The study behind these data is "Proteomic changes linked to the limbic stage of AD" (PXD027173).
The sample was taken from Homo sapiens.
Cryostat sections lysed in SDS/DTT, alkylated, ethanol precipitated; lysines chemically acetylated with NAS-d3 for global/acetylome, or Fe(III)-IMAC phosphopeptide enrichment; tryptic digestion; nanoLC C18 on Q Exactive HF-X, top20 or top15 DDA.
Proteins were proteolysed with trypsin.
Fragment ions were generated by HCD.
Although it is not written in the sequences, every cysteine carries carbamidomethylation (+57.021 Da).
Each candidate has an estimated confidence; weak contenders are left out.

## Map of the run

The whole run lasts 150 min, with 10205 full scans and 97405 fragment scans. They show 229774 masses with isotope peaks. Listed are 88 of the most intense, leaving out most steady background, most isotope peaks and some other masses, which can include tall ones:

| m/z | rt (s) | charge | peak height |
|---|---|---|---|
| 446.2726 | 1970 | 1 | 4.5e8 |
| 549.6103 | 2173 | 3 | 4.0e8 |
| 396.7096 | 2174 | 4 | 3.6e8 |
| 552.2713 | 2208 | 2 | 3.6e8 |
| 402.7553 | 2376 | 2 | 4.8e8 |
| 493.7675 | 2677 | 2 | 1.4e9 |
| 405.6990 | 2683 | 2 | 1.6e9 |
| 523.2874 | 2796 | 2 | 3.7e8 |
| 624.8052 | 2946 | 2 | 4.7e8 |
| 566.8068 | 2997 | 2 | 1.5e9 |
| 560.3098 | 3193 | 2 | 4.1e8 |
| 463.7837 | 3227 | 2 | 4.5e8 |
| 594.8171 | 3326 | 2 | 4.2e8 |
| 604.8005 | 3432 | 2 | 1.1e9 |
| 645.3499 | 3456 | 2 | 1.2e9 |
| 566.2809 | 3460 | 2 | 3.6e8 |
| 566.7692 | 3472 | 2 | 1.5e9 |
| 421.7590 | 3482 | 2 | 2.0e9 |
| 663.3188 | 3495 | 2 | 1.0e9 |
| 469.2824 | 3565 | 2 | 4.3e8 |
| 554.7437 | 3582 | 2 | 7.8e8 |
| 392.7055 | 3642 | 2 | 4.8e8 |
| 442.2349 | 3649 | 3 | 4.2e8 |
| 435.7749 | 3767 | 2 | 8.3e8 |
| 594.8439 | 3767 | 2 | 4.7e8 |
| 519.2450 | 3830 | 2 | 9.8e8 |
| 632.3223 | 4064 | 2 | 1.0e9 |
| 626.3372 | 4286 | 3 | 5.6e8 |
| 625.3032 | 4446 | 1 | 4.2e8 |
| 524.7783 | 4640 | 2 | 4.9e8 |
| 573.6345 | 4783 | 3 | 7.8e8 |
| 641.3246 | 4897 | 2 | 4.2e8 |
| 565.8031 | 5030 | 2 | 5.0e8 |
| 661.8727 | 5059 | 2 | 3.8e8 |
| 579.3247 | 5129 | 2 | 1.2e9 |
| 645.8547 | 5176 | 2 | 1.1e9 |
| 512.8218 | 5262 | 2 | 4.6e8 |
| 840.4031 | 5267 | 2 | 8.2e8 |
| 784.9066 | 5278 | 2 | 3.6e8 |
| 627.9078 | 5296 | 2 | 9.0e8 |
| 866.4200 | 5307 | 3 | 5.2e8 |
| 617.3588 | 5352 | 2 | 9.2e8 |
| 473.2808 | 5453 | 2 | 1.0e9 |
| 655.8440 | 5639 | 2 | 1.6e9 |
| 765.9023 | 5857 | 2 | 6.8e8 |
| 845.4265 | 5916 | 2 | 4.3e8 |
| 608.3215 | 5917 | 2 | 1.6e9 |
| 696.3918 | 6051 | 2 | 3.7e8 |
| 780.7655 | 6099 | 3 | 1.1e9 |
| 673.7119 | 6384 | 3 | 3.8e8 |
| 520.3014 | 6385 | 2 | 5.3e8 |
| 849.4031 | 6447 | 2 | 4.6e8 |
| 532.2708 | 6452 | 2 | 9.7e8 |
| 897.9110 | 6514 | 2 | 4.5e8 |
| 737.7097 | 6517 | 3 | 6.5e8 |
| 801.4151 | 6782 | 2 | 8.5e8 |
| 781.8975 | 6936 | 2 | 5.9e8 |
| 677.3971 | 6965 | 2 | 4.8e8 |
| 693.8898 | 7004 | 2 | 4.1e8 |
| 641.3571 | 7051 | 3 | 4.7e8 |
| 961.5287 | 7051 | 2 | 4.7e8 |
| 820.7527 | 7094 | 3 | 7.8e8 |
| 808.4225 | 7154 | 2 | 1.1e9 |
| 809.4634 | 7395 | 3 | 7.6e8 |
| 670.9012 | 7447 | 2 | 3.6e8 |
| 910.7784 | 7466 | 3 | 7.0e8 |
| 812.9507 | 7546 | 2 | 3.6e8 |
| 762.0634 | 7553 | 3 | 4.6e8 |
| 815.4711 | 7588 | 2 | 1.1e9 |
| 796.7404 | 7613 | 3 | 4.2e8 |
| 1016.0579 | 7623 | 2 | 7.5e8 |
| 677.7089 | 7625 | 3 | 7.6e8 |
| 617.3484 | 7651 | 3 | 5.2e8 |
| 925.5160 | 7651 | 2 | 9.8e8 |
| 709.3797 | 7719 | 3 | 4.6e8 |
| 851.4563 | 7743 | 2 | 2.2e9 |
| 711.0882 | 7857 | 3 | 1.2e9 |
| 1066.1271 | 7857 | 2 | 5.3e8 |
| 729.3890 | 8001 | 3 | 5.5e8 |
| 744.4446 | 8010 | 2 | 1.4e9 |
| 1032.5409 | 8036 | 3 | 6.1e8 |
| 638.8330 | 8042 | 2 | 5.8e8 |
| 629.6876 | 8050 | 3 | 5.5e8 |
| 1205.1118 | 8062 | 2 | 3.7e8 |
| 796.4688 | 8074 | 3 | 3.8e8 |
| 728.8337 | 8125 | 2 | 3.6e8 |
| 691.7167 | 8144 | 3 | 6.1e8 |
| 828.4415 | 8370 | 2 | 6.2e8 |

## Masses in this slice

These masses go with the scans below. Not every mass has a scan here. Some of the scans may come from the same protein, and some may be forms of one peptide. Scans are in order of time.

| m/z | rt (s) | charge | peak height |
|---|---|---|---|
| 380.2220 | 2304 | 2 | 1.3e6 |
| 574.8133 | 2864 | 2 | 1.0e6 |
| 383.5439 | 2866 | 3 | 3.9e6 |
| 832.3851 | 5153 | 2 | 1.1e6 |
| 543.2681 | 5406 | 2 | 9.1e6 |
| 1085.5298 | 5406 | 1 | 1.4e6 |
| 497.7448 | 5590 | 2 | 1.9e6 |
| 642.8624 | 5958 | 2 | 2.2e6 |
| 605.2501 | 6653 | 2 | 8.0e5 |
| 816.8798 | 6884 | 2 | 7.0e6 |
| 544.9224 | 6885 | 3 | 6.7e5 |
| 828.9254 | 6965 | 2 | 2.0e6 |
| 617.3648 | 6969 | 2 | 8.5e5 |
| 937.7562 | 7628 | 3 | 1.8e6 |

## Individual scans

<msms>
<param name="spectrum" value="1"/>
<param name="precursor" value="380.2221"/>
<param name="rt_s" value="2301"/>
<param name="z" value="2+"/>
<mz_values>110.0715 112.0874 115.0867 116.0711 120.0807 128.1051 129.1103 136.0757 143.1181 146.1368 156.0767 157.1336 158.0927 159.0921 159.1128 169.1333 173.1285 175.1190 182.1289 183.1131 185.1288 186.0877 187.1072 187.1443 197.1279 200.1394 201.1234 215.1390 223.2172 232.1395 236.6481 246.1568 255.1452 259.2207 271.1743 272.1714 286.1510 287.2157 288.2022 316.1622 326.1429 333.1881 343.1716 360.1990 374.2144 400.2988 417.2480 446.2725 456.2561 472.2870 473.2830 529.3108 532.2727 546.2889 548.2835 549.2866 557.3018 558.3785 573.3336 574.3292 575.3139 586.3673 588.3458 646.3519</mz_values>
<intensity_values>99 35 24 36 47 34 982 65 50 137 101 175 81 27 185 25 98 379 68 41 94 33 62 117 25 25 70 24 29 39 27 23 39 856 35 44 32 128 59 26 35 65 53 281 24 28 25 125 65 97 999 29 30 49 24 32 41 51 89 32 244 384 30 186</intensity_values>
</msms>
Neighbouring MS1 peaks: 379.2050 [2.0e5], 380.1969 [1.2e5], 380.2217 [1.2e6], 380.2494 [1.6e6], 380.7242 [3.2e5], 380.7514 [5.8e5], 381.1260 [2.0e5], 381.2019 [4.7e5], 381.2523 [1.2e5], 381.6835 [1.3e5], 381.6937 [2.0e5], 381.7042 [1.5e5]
Identified fragments: 175.1190 (y1+ +R), 232.1395 (y2+ +G), 333.1881 (y3+ +T), 446.2725 (y4+ +L), 575.3139 (y5+ +E), 646.3519 (y6+ +A), 185.1288 (b2+ +LA), 158.0927 (y1-NH3+), 316.1622 (y3-NH3+), 557.3018 (y5-H2O+), 157.1336 (a2+), 112.0874 (imm R-NH3)
Best match: LAELTGR (85%) or another sequence or form (15%)

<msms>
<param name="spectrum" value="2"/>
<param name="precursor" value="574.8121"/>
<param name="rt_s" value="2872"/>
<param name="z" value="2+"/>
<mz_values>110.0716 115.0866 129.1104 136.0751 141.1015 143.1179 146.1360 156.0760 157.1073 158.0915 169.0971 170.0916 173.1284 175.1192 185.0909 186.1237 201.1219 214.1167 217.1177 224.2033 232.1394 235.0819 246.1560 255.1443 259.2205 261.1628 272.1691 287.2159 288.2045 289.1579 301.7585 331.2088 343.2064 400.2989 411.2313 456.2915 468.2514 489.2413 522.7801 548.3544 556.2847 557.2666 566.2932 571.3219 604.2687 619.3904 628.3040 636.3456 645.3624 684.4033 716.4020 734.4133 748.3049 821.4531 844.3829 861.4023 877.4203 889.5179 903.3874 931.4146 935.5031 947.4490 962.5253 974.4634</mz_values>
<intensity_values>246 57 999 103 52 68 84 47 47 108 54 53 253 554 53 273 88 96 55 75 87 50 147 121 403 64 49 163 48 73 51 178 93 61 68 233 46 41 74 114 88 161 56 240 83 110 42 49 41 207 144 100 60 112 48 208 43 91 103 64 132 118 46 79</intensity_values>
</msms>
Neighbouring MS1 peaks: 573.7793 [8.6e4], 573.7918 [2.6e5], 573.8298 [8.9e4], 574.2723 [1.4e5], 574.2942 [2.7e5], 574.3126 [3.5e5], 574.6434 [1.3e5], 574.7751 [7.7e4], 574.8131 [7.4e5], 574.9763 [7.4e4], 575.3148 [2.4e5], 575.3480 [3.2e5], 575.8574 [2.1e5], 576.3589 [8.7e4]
Identified fragments: 175.1192 (y1+ +R), 272.1691 (y2+ +P), 343.2064 (y3+ +A), 456.2915 (y4+ +I), 571.3219 (y5+ +D), 684.4033 (y6+ +L), 821.4531 (y7+ +H), 411.2313 (y7++), 935.5031 (y8+ +N), 468.2514 (y8++), 214.1167 (b2+ +NV), 157.1073 (y1-H2O+), 158.0915 (y1-NH3+), 255.1443 (y2-NH3+), 186.1237 (a2+), 566.2932 (parent-NH3++), 110.0716 (imm H)
Best match: NVNHLDIAPR (99%)
From: Vesicular glutamate transporter 1 (SLC17A7, Q9P2U7) (or a close relative)

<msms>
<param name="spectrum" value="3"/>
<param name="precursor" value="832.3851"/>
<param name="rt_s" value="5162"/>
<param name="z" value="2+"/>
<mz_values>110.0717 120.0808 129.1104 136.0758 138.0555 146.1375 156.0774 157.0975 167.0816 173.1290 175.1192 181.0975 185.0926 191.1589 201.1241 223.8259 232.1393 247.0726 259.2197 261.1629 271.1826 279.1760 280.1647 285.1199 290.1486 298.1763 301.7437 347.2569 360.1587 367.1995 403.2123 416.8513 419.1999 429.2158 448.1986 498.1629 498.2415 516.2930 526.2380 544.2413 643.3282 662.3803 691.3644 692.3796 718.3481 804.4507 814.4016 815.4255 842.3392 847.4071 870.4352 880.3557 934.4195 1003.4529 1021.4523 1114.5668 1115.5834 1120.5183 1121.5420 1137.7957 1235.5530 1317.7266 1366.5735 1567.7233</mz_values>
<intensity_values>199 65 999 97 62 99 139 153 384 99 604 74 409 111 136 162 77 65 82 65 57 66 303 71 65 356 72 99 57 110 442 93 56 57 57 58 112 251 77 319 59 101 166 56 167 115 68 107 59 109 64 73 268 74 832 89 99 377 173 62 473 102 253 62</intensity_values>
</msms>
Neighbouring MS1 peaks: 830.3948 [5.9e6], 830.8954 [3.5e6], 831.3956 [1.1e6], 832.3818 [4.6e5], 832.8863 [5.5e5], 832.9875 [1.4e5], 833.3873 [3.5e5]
Identified fragments: 175.1192 (y1+ +R), 516.2930 (y4+ +NNI), 718.3481 (y6+ +SD), 934.4195 (y8+ +SE), 1021.4523 (y9+ +S), 1120.5183 (y10+ +V), 1235.5530 (y11+ +D), 1366.5735 (y12+ +M), 185.0926 (b2+ +PS), 298.1763 (b3+ +L), 429.2158 (b4+ +M), 544.2413 (b5+ +D), 1003.4529 (y9-H2O+), 167.0816 (b2-H2O+), 280.1647 (b3-H2O+), 526.2380 (b5-H2O+), 157.0975 (a2+), 173.1290 (internal SL-CO), 201.1241 (internal SL), 247.0726 (internal MD), 360.1587 (internal LMD)
Best match: PSLMDVSSESDNNIR (99%)
From: E3 ubiquitin-protein ligase NEDD4-like (NEDD4L, Q96PU5)

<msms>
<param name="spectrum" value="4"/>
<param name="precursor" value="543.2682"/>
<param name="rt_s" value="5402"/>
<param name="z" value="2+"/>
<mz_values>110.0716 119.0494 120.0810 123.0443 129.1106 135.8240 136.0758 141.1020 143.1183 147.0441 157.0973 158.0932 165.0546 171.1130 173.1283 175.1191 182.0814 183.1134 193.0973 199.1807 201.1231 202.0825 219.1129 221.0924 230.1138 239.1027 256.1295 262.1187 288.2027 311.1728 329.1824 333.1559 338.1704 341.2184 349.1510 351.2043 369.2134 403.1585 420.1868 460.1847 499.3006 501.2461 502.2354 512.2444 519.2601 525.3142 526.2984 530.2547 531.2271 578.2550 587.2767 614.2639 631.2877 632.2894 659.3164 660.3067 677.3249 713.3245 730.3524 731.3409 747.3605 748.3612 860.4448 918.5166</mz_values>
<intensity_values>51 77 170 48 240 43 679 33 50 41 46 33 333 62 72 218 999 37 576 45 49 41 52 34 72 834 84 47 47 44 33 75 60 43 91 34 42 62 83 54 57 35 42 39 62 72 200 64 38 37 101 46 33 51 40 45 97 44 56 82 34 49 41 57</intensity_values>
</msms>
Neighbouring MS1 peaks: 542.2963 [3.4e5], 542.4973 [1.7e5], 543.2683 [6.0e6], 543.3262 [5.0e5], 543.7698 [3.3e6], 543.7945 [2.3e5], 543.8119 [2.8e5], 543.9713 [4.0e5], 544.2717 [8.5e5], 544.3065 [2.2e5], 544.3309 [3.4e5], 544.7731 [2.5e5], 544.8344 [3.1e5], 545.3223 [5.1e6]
Identified fragments: 182.0814 (y1+ +Y), 239.1027 (y2+ +G), 338.1704 (y3+ +V), 201.1231 (b2+ +VT), 329.1824 (b3+ +Q), 530.2547 (b5+ +SN), 677.3249 (b6+ +F), 748.3612 (b7+ +A), 221.0924 (y2-H2O+), 183.1134 (b2-H2O+), 311.1728 (b3-H2O+), 512.2444 (b5-H2O+), 659.3164 (b6-H2O+), 730.3524 (b7-H2O+), 731.3409 (b7-NH3+), 173.1283 (a2+), 143.1183 (internal AV-CO), 157.0973 (internal VG), 171.1130 (internal AV), 202.0825 (internal SN), 219.1129 (internal FA), 230.1138 (internal TQ), 262.1187 (internal NF), 333.1559 (internal NFA), 349.1510 (internal SNF), 420.1868 (internal SNFA), 120.0810 (imm F), 136.0758 (imm Y)
Best match: VTQSNFAVGY (99%)
From: Non-selective voltage-gated ion channel VDAC1 (VDAC1, P21796)

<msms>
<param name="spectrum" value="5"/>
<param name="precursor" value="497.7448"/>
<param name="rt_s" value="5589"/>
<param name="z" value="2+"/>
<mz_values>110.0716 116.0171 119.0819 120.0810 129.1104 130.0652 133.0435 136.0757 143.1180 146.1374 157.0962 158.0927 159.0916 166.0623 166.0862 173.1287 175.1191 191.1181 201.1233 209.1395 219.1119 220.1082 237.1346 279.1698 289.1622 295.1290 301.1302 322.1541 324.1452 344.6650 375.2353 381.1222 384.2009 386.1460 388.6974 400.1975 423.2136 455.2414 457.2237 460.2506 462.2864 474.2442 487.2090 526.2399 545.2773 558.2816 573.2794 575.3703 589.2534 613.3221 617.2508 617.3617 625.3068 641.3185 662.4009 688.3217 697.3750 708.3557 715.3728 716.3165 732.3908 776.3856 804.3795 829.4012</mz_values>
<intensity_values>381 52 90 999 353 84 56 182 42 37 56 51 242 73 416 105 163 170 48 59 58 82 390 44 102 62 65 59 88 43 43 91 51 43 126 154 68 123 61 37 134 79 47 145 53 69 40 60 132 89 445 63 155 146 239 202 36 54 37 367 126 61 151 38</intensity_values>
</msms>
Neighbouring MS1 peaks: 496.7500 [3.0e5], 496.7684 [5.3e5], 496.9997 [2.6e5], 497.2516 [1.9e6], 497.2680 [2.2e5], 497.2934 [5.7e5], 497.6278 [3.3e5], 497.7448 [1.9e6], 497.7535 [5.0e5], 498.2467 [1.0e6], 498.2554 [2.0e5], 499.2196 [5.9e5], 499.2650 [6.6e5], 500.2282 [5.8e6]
Identified fragments: 166.0862 (y1+ +F), 279.1698 (y2+ +I), 237.1346 (b2+ +VH), 400.1975 (b3+ +Y), 457.2237 (b4+ +G), 617.2508 (b5+ +C), 716.3165 (b6+ +V), 829.4012 (b7+ +I), 220.1082 (b4-H2O++), 209.1395 (a2+), 589.2534 (a5+), 688.3217 (a6+), 301.1302 (internal HY), 381.1222 (internal YGC), 110.0716 (imm H), 120.0810 (imm F), 133.0435 (imm C(cam)), 136.0757 (imm Y)
Best match: VHYGCVIF (99%)
From: Vesicular glutamate transporter 1 (SLC17A7, Q9P2U7) (or a close relative)

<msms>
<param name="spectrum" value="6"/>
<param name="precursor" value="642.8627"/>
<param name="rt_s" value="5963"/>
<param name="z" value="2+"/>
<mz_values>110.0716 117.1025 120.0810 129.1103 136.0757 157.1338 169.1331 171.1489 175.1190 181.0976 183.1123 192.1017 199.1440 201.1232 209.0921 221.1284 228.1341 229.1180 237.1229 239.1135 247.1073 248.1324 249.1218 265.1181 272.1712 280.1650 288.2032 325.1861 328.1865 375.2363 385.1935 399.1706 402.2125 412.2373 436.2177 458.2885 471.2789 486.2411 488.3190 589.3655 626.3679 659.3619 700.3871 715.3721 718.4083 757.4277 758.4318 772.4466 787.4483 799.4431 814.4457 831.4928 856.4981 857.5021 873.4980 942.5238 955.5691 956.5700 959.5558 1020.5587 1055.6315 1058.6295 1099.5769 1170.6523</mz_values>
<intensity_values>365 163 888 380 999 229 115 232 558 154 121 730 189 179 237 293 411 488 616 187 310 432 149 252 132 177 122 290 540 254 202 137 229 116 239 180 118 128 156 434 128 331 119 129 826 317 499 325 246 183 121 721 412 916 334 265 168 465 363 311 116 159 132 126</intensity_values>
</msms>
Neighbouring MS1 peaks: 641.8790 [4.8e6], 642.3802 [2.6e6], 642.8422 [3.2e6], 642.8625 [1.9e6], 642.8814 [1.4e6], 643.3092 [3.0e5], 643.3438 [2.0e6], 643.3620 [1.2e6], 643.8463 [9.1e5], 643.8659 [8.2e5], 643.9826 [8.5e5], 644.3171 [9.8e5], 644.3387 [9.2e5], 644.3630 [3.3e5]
Identified fragments: 175.1190 (y1+ +R), 288.2032 (y2+ +I), 375.2363 (y3+ +S), 488.3190 (y4+ +L), 589.3655 (y5+ +T), 718.4083 (y6+ +E), 831.4928 (y7+ +L), 959.5558 (y8+ +Q), 1058.6295 (y9+ +V), 942.5238 (y8-NH3+), 471.2789 (y8-H2O++), 209.0921 (b2-H2O+), 436.2177 (b4-H2O+), 325.1861 (internal PVQ)
Best match: EPVQLETLSIR (99%)
From: Small nuclear ribonucleoprotein Sm D1 (SNRPD1, P62314)
Likely also present: IDVVVNNAGILR/2 at m/z 641.88, with 229.1180 (b2+), 328.1865 (b3+), 757.4277 (y7+), 856.4981 (y8+), 955.5691 (y9+)

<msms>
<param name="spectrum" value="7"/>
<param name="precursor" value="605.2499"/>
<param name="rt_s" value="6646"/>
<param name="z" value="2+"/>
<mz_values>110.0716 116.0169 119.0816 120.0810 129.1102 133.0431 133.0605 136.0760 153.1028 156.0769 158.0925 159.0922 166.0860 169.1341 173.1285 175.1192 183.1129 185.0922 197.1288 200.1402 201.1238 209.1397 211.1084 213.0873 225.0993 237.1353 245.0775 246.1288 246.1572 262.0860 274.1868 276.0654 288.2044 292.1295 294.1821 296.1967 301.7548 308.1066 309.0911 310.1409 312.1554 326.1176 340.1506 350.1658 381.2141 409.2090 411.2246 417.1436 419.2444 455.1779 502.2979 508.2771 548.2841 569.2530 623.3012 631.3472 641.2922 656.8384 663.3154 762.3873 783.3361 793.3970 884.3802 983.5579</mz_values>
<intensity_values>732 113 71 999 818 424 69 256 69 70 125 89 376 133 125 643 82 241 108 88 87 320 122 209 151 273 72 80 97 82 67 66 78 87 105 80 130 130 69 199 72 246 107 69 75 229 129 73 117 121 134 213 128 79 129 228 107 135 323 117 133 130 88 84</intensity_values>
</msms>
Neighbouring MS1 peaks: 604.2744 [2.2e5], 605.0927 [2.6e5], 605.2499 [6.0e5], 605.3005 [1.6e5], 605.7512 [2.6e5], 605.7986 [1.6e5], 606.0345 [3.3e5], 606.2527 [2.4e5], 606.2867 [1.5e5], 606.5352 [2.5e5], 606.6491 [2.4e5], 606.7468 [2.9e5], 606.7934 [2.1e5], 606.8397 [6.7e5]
Identified fragments: 166.0860 (y1+ +F), 326.1176 (y2+ +C), 213.0873 (b2+ +DP), 310.1409 (b3+ +P), 409.2090 (b4+ +V), 508.2771 (b5+ +V), 623.3012 (b6+ +D), 783.3361 (b7+ +C), 884.3802 (b8+ +T), 308.1066 (y2-H2O+), 292.1295 (b3-H2O+), 185.0922 (a2+), 381.2141 (a4+), 294.1821 (internal PPV), 296.1967 (internal PVV), 411.2246 (internal PVVD), 120.0810 (imm F), 133.0431 (imm C(cam))
Best match: DPPVVDCTCF (99%)
From: Vesicular glutamate transporter 1 (SLC17A7, Q9P2U7)

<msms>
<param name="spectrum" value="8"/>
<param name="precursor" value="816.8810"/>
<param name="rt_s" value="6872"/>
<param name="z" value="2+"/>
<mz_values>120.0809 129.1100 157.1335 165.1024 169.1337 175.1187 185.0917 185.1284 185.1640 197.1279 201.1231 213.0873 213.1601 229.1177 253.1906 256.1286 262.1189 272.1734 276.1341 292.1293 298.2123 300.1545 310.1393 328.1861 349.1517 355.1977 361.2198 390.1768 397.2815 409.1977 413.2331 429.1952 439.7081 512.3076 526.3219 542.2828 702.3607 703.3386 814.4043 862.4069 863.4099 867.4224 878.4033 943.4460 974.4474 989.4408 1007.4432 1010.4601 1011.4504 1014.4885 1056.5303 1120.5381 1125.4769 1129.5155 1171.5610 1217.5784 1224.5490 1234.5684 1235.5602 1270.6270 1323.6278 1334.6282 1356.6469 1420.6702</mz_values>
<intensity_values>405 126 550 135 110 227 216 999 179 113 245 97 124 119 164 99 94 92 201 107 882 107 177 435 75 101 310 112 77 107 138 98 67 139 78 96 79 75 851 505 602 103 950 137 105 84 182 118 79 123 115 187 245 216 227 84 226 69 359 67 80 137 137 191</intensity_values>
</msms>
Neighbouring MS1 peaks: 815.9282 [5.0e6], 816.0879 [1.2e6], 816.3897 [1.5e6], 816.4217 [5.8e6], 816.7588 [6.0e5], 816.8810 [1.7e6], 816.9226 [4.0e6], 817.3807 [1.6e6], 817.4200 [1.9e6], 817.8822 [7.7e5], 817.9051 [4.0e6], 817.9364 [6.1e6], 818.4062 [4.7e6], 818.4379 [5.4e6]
Identified fragments: 175.1187 (y1+ +R), 272.1734 (y2+ +P), 1010.4601 (y8+), 1125.4769 (y9+ +D), 1224.5490 (y10+ +V), 1323.6278 (y11+ +V), 1420.6702 (y12+ +P), 213.0873 (b2+ +DP), 310.1393 (b3+ +P), 292.1293 (b3-H2O+), 185.0917 (a2+), 120.0809 (imm F)
Best match: DPPVVDCTCFGLPR (99%)
From: Vesicular glutamate transporter 1 (SLC17A7, Q9P2U7)
Likely also present: AILVDLEPGTM(ox)DSVR/2 at m/z 816.42, with 185.1284 (b2+), 298.2123 (b3+), 361.2198 (y3+), 397.2815 (b4+), 512.3076 (b5+), 878.4033 (y8+), 1007.4432 (y9+), 1235.5602 (y11+), 1334.6282 (y12+)

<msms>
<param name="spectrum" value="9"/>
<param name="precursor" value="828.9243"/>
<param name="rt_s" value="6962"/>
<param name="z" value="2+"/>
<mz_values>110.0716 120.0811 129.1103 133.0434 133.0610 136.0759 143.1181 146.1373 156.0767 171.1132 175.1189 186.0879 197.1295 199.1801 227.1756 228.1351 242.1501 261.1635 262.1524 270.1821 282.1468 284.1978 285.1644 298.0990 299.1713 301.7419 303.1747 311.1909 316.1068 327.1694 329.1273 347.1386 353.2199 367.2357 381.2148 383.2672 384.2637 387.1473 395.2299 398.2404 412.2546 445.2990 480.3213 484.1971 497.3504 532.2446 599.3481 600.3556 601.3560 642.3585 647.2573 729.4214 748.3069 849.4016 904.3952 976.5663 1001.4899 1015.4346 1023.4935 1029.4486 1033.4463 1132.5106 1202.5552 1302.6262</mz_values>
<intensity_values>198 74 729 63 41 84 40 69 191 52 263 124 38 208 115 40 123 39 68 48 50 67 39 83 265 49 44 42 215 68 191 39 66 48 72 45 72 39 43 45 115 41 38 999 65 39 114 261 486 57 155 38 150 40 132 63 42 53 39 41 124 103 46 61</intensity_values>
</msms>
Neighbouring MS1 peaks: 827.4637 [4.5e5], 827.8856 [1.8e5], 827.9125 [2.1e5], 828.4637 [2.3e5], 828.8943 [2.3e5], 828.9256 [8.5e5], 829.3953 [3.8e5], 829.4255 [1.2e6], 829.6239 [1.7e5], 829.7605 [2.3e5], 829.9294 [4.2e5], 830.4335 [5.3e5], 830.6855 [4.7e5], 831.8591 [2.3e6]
Identified fragments: 156.0767 (y1+ +H), 316.1068 (y2+ +C), 387.1473 (y3+ +A), 484.1971 (y4+ +P), 647.2573 (y5+ +Y), 748.3069 (y6+ +T), 904.3952 (y8+ +GV), 1033.4463 (y9+ +E), 1132.5106 (y10+ +V), 1302.6262 (y12+ +GL), 227.1756 (b2+ +IL), 412.2546 (b4+ +QG), 298.0990 (y2-H2O+), 1015.4346 (y9-H2O+), 395.2299 (b4-NH3+), 199.1801 (a2+), 384.2637 (a4+), 270.1821 (internal GLV), 299.1713 (internal LQG), 329.1273 (internal PAC), 398.2404 (internal QGLV), 110.0716 (imm H), 133.0434 (imm C(cam)), 136.0759 (imm Y)
Best match: ILQGLVEGVTYPACH (99%)
From: Vesicular glutamate transporter 1 (SLC17A7, Q9P2U7) (or a close relative)

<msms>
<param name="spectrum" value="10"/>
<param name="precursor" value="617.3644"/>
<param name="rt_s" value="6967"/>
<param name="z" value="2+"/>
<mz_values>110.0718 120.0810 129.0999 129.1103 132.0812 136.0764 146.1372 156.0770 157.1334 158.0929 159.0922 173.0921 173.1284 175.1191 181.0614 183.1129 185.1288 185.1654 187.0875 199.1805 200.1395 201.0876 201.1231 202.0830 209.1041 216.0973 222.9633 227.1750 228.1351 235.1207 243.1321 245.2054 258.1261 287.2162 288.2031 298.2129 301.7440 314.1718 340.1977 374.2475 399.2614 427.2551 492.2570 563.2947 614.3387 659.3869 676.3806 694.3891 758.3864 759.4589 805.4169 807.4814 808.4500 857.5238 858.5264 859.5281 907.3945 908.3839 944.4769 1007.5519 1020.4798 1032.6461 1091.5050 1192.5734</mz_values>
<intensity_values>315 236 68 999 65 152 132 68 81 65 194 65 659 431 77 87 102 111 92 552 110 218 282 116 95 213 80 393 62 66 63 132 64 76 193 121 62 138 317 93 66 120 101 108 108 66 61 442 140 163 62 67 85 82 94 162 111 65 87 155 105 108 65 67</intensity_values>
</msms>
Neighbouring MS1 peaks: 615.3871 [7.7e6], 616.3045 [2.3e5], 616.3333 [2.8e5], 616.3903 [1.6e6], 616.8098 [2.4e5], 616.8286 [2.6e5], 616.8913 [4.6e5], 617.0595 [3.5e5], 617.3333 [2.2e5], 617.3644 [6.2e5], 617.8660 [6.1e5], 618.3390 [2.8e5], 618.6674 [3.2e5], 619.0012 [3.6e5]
Identified fragments: 340.1977 (y3+ +HAL), 694.3891 (y7+), 1007.5519 (y10+ +AEL), 227.1750 (b2+ +LL), 298.2129 (b3+ +A), 427.2551 (b4+ +E), 185.1288 (y2-H2O+), 676.3806 (y7-H2O+), 199.1805 (a2+), 399.2614 (a4+), 314.1718 (internal LAE), 492.2570 (internal PASVH), 563.2947 (internal PASVHA), 110.0718 (imm H)
Best match: LLAELPASVHAL (80%) or another sequence or form (20%)
From: Flotillin-2 (FLOT2, Q14254), if the peptide is right

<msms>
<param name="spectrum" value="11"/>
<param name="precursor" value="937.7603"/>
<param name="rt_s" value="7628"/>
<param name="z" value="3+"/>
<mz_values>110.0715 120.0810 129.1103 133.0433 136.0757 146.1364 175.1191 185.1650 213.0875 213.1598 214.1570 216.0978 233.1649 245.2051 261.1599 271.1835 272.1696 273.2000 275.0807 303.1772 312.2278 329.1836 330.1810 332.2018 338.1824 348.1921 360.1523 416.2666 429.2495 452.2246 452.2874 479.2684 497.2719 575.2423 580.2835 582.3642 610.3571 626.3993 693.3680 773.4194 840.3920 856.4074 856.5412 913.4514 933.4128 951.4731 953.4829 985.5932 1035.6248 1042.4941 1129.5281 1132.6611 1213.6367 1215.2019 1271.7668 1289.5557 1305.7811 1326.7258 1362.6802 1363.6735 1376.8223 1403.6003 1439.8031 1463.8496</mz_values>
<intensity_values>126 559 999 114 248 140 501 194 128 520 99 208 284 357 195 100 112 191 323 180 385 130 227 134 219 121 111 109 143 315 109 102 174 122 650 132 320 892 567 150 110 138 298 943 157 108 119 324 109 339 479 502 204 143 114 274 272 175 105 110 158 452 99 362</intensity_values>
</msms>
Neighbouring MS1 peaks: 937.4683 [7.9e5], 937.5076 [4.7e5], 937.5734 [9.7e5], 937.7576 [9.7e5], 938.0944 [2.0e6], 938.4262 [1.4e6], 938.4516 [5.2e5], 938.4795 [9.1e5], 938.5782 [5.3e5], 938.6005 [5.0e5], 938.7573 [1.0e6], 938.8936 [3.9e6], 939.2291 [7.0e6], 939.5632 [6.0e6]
Identified fragments: 175.1191 (y1+ +R), 338.1824 (y2+ +Y), 452.2246 (y3+ +N), 580.2835 (y4+ +Q), 693.3680 (y5+ +I), 913.4514 (y7+ +GY), 1042.4941 (y8+ +E), 1129.5281 (y9+ +S), 1289.5557 (y10+ +C), 1403.6003 (y11+ +N), 261.1599 (b2+ +FL), 348.1921 (b3+ +S), 933.4128 (b8+), 330.1810 (b3-H2O+), 429.2495 (b4-H2O+), 233.1649 (a2+), 329.1836 (internal SQI), 360.1523 (internal PDF), 575.2423 (internal PDFSQ), 120.0810 (imm F), 133.0433 (imm C(cam)), 136.0757 (imm Y)
Best match: FLSVCNPDFSQINCSEGYIQNYR (99%)
From: Phospholipid phosphatase 3 (PLPP3, O14495)

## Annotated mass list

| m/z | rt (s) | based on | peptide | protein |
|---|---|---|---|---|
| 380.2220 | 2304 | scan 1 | LAELTGR | - |
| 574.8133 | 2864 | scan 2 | NVNHLDIAPR | SLC17A7 (or a close relative) |
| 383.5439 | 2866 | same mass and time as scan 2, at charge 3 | NVNHLDIAPR | SLC17A7 (or a close relative) |
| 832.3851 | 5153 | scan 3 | PSLMDVSSESDNNIR | NEDD4L |
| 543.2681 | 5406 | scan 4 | VTQSNFAVGY | VDAC1 |
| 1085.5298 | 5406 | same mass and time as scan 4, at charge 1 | VTQSNFAVGY | VDAC1 |
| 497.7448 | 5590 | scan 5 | VHYGCVIF | SLC17A7 (or a close relative) |
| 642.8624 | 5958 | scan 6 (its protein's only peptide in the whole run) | EPVQLETLSIR | SNRPD1 (rests on one peptide) |
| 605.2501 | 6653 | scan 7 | DPPVVDCTCF | SLC17A7 |
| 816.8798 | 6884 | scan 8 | DPPVVDCTCFGLPR | SLC17A7 |
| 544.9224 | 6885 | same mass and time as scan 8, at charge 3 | DPPVVDCTCFGLPR | SLC17A7 |
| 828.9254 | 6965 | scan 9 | ILQGLVEGVTYPACH | SLC17A7 (or a close relative) |
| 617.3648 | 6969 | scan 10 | LLAELPASVHAL (uncertain) | FLOT2, if the peptide is right |
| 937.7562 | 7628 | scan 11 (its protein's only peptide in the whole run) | FLSVCNPDFSQINCSEGYIQNYR | PLPP3 (rests on one peptide) |

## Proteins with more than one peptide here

- Scans 2, 5, 7, 8 and 9: 5 peptides of Vesicular glutamate transporter 1 (SLC17A7, Q9P2U7). These scans cover residues 48-61, 167-174, 177-191 and 423-432 of its 560 residues. 3 of the peptides could also come from a close relative.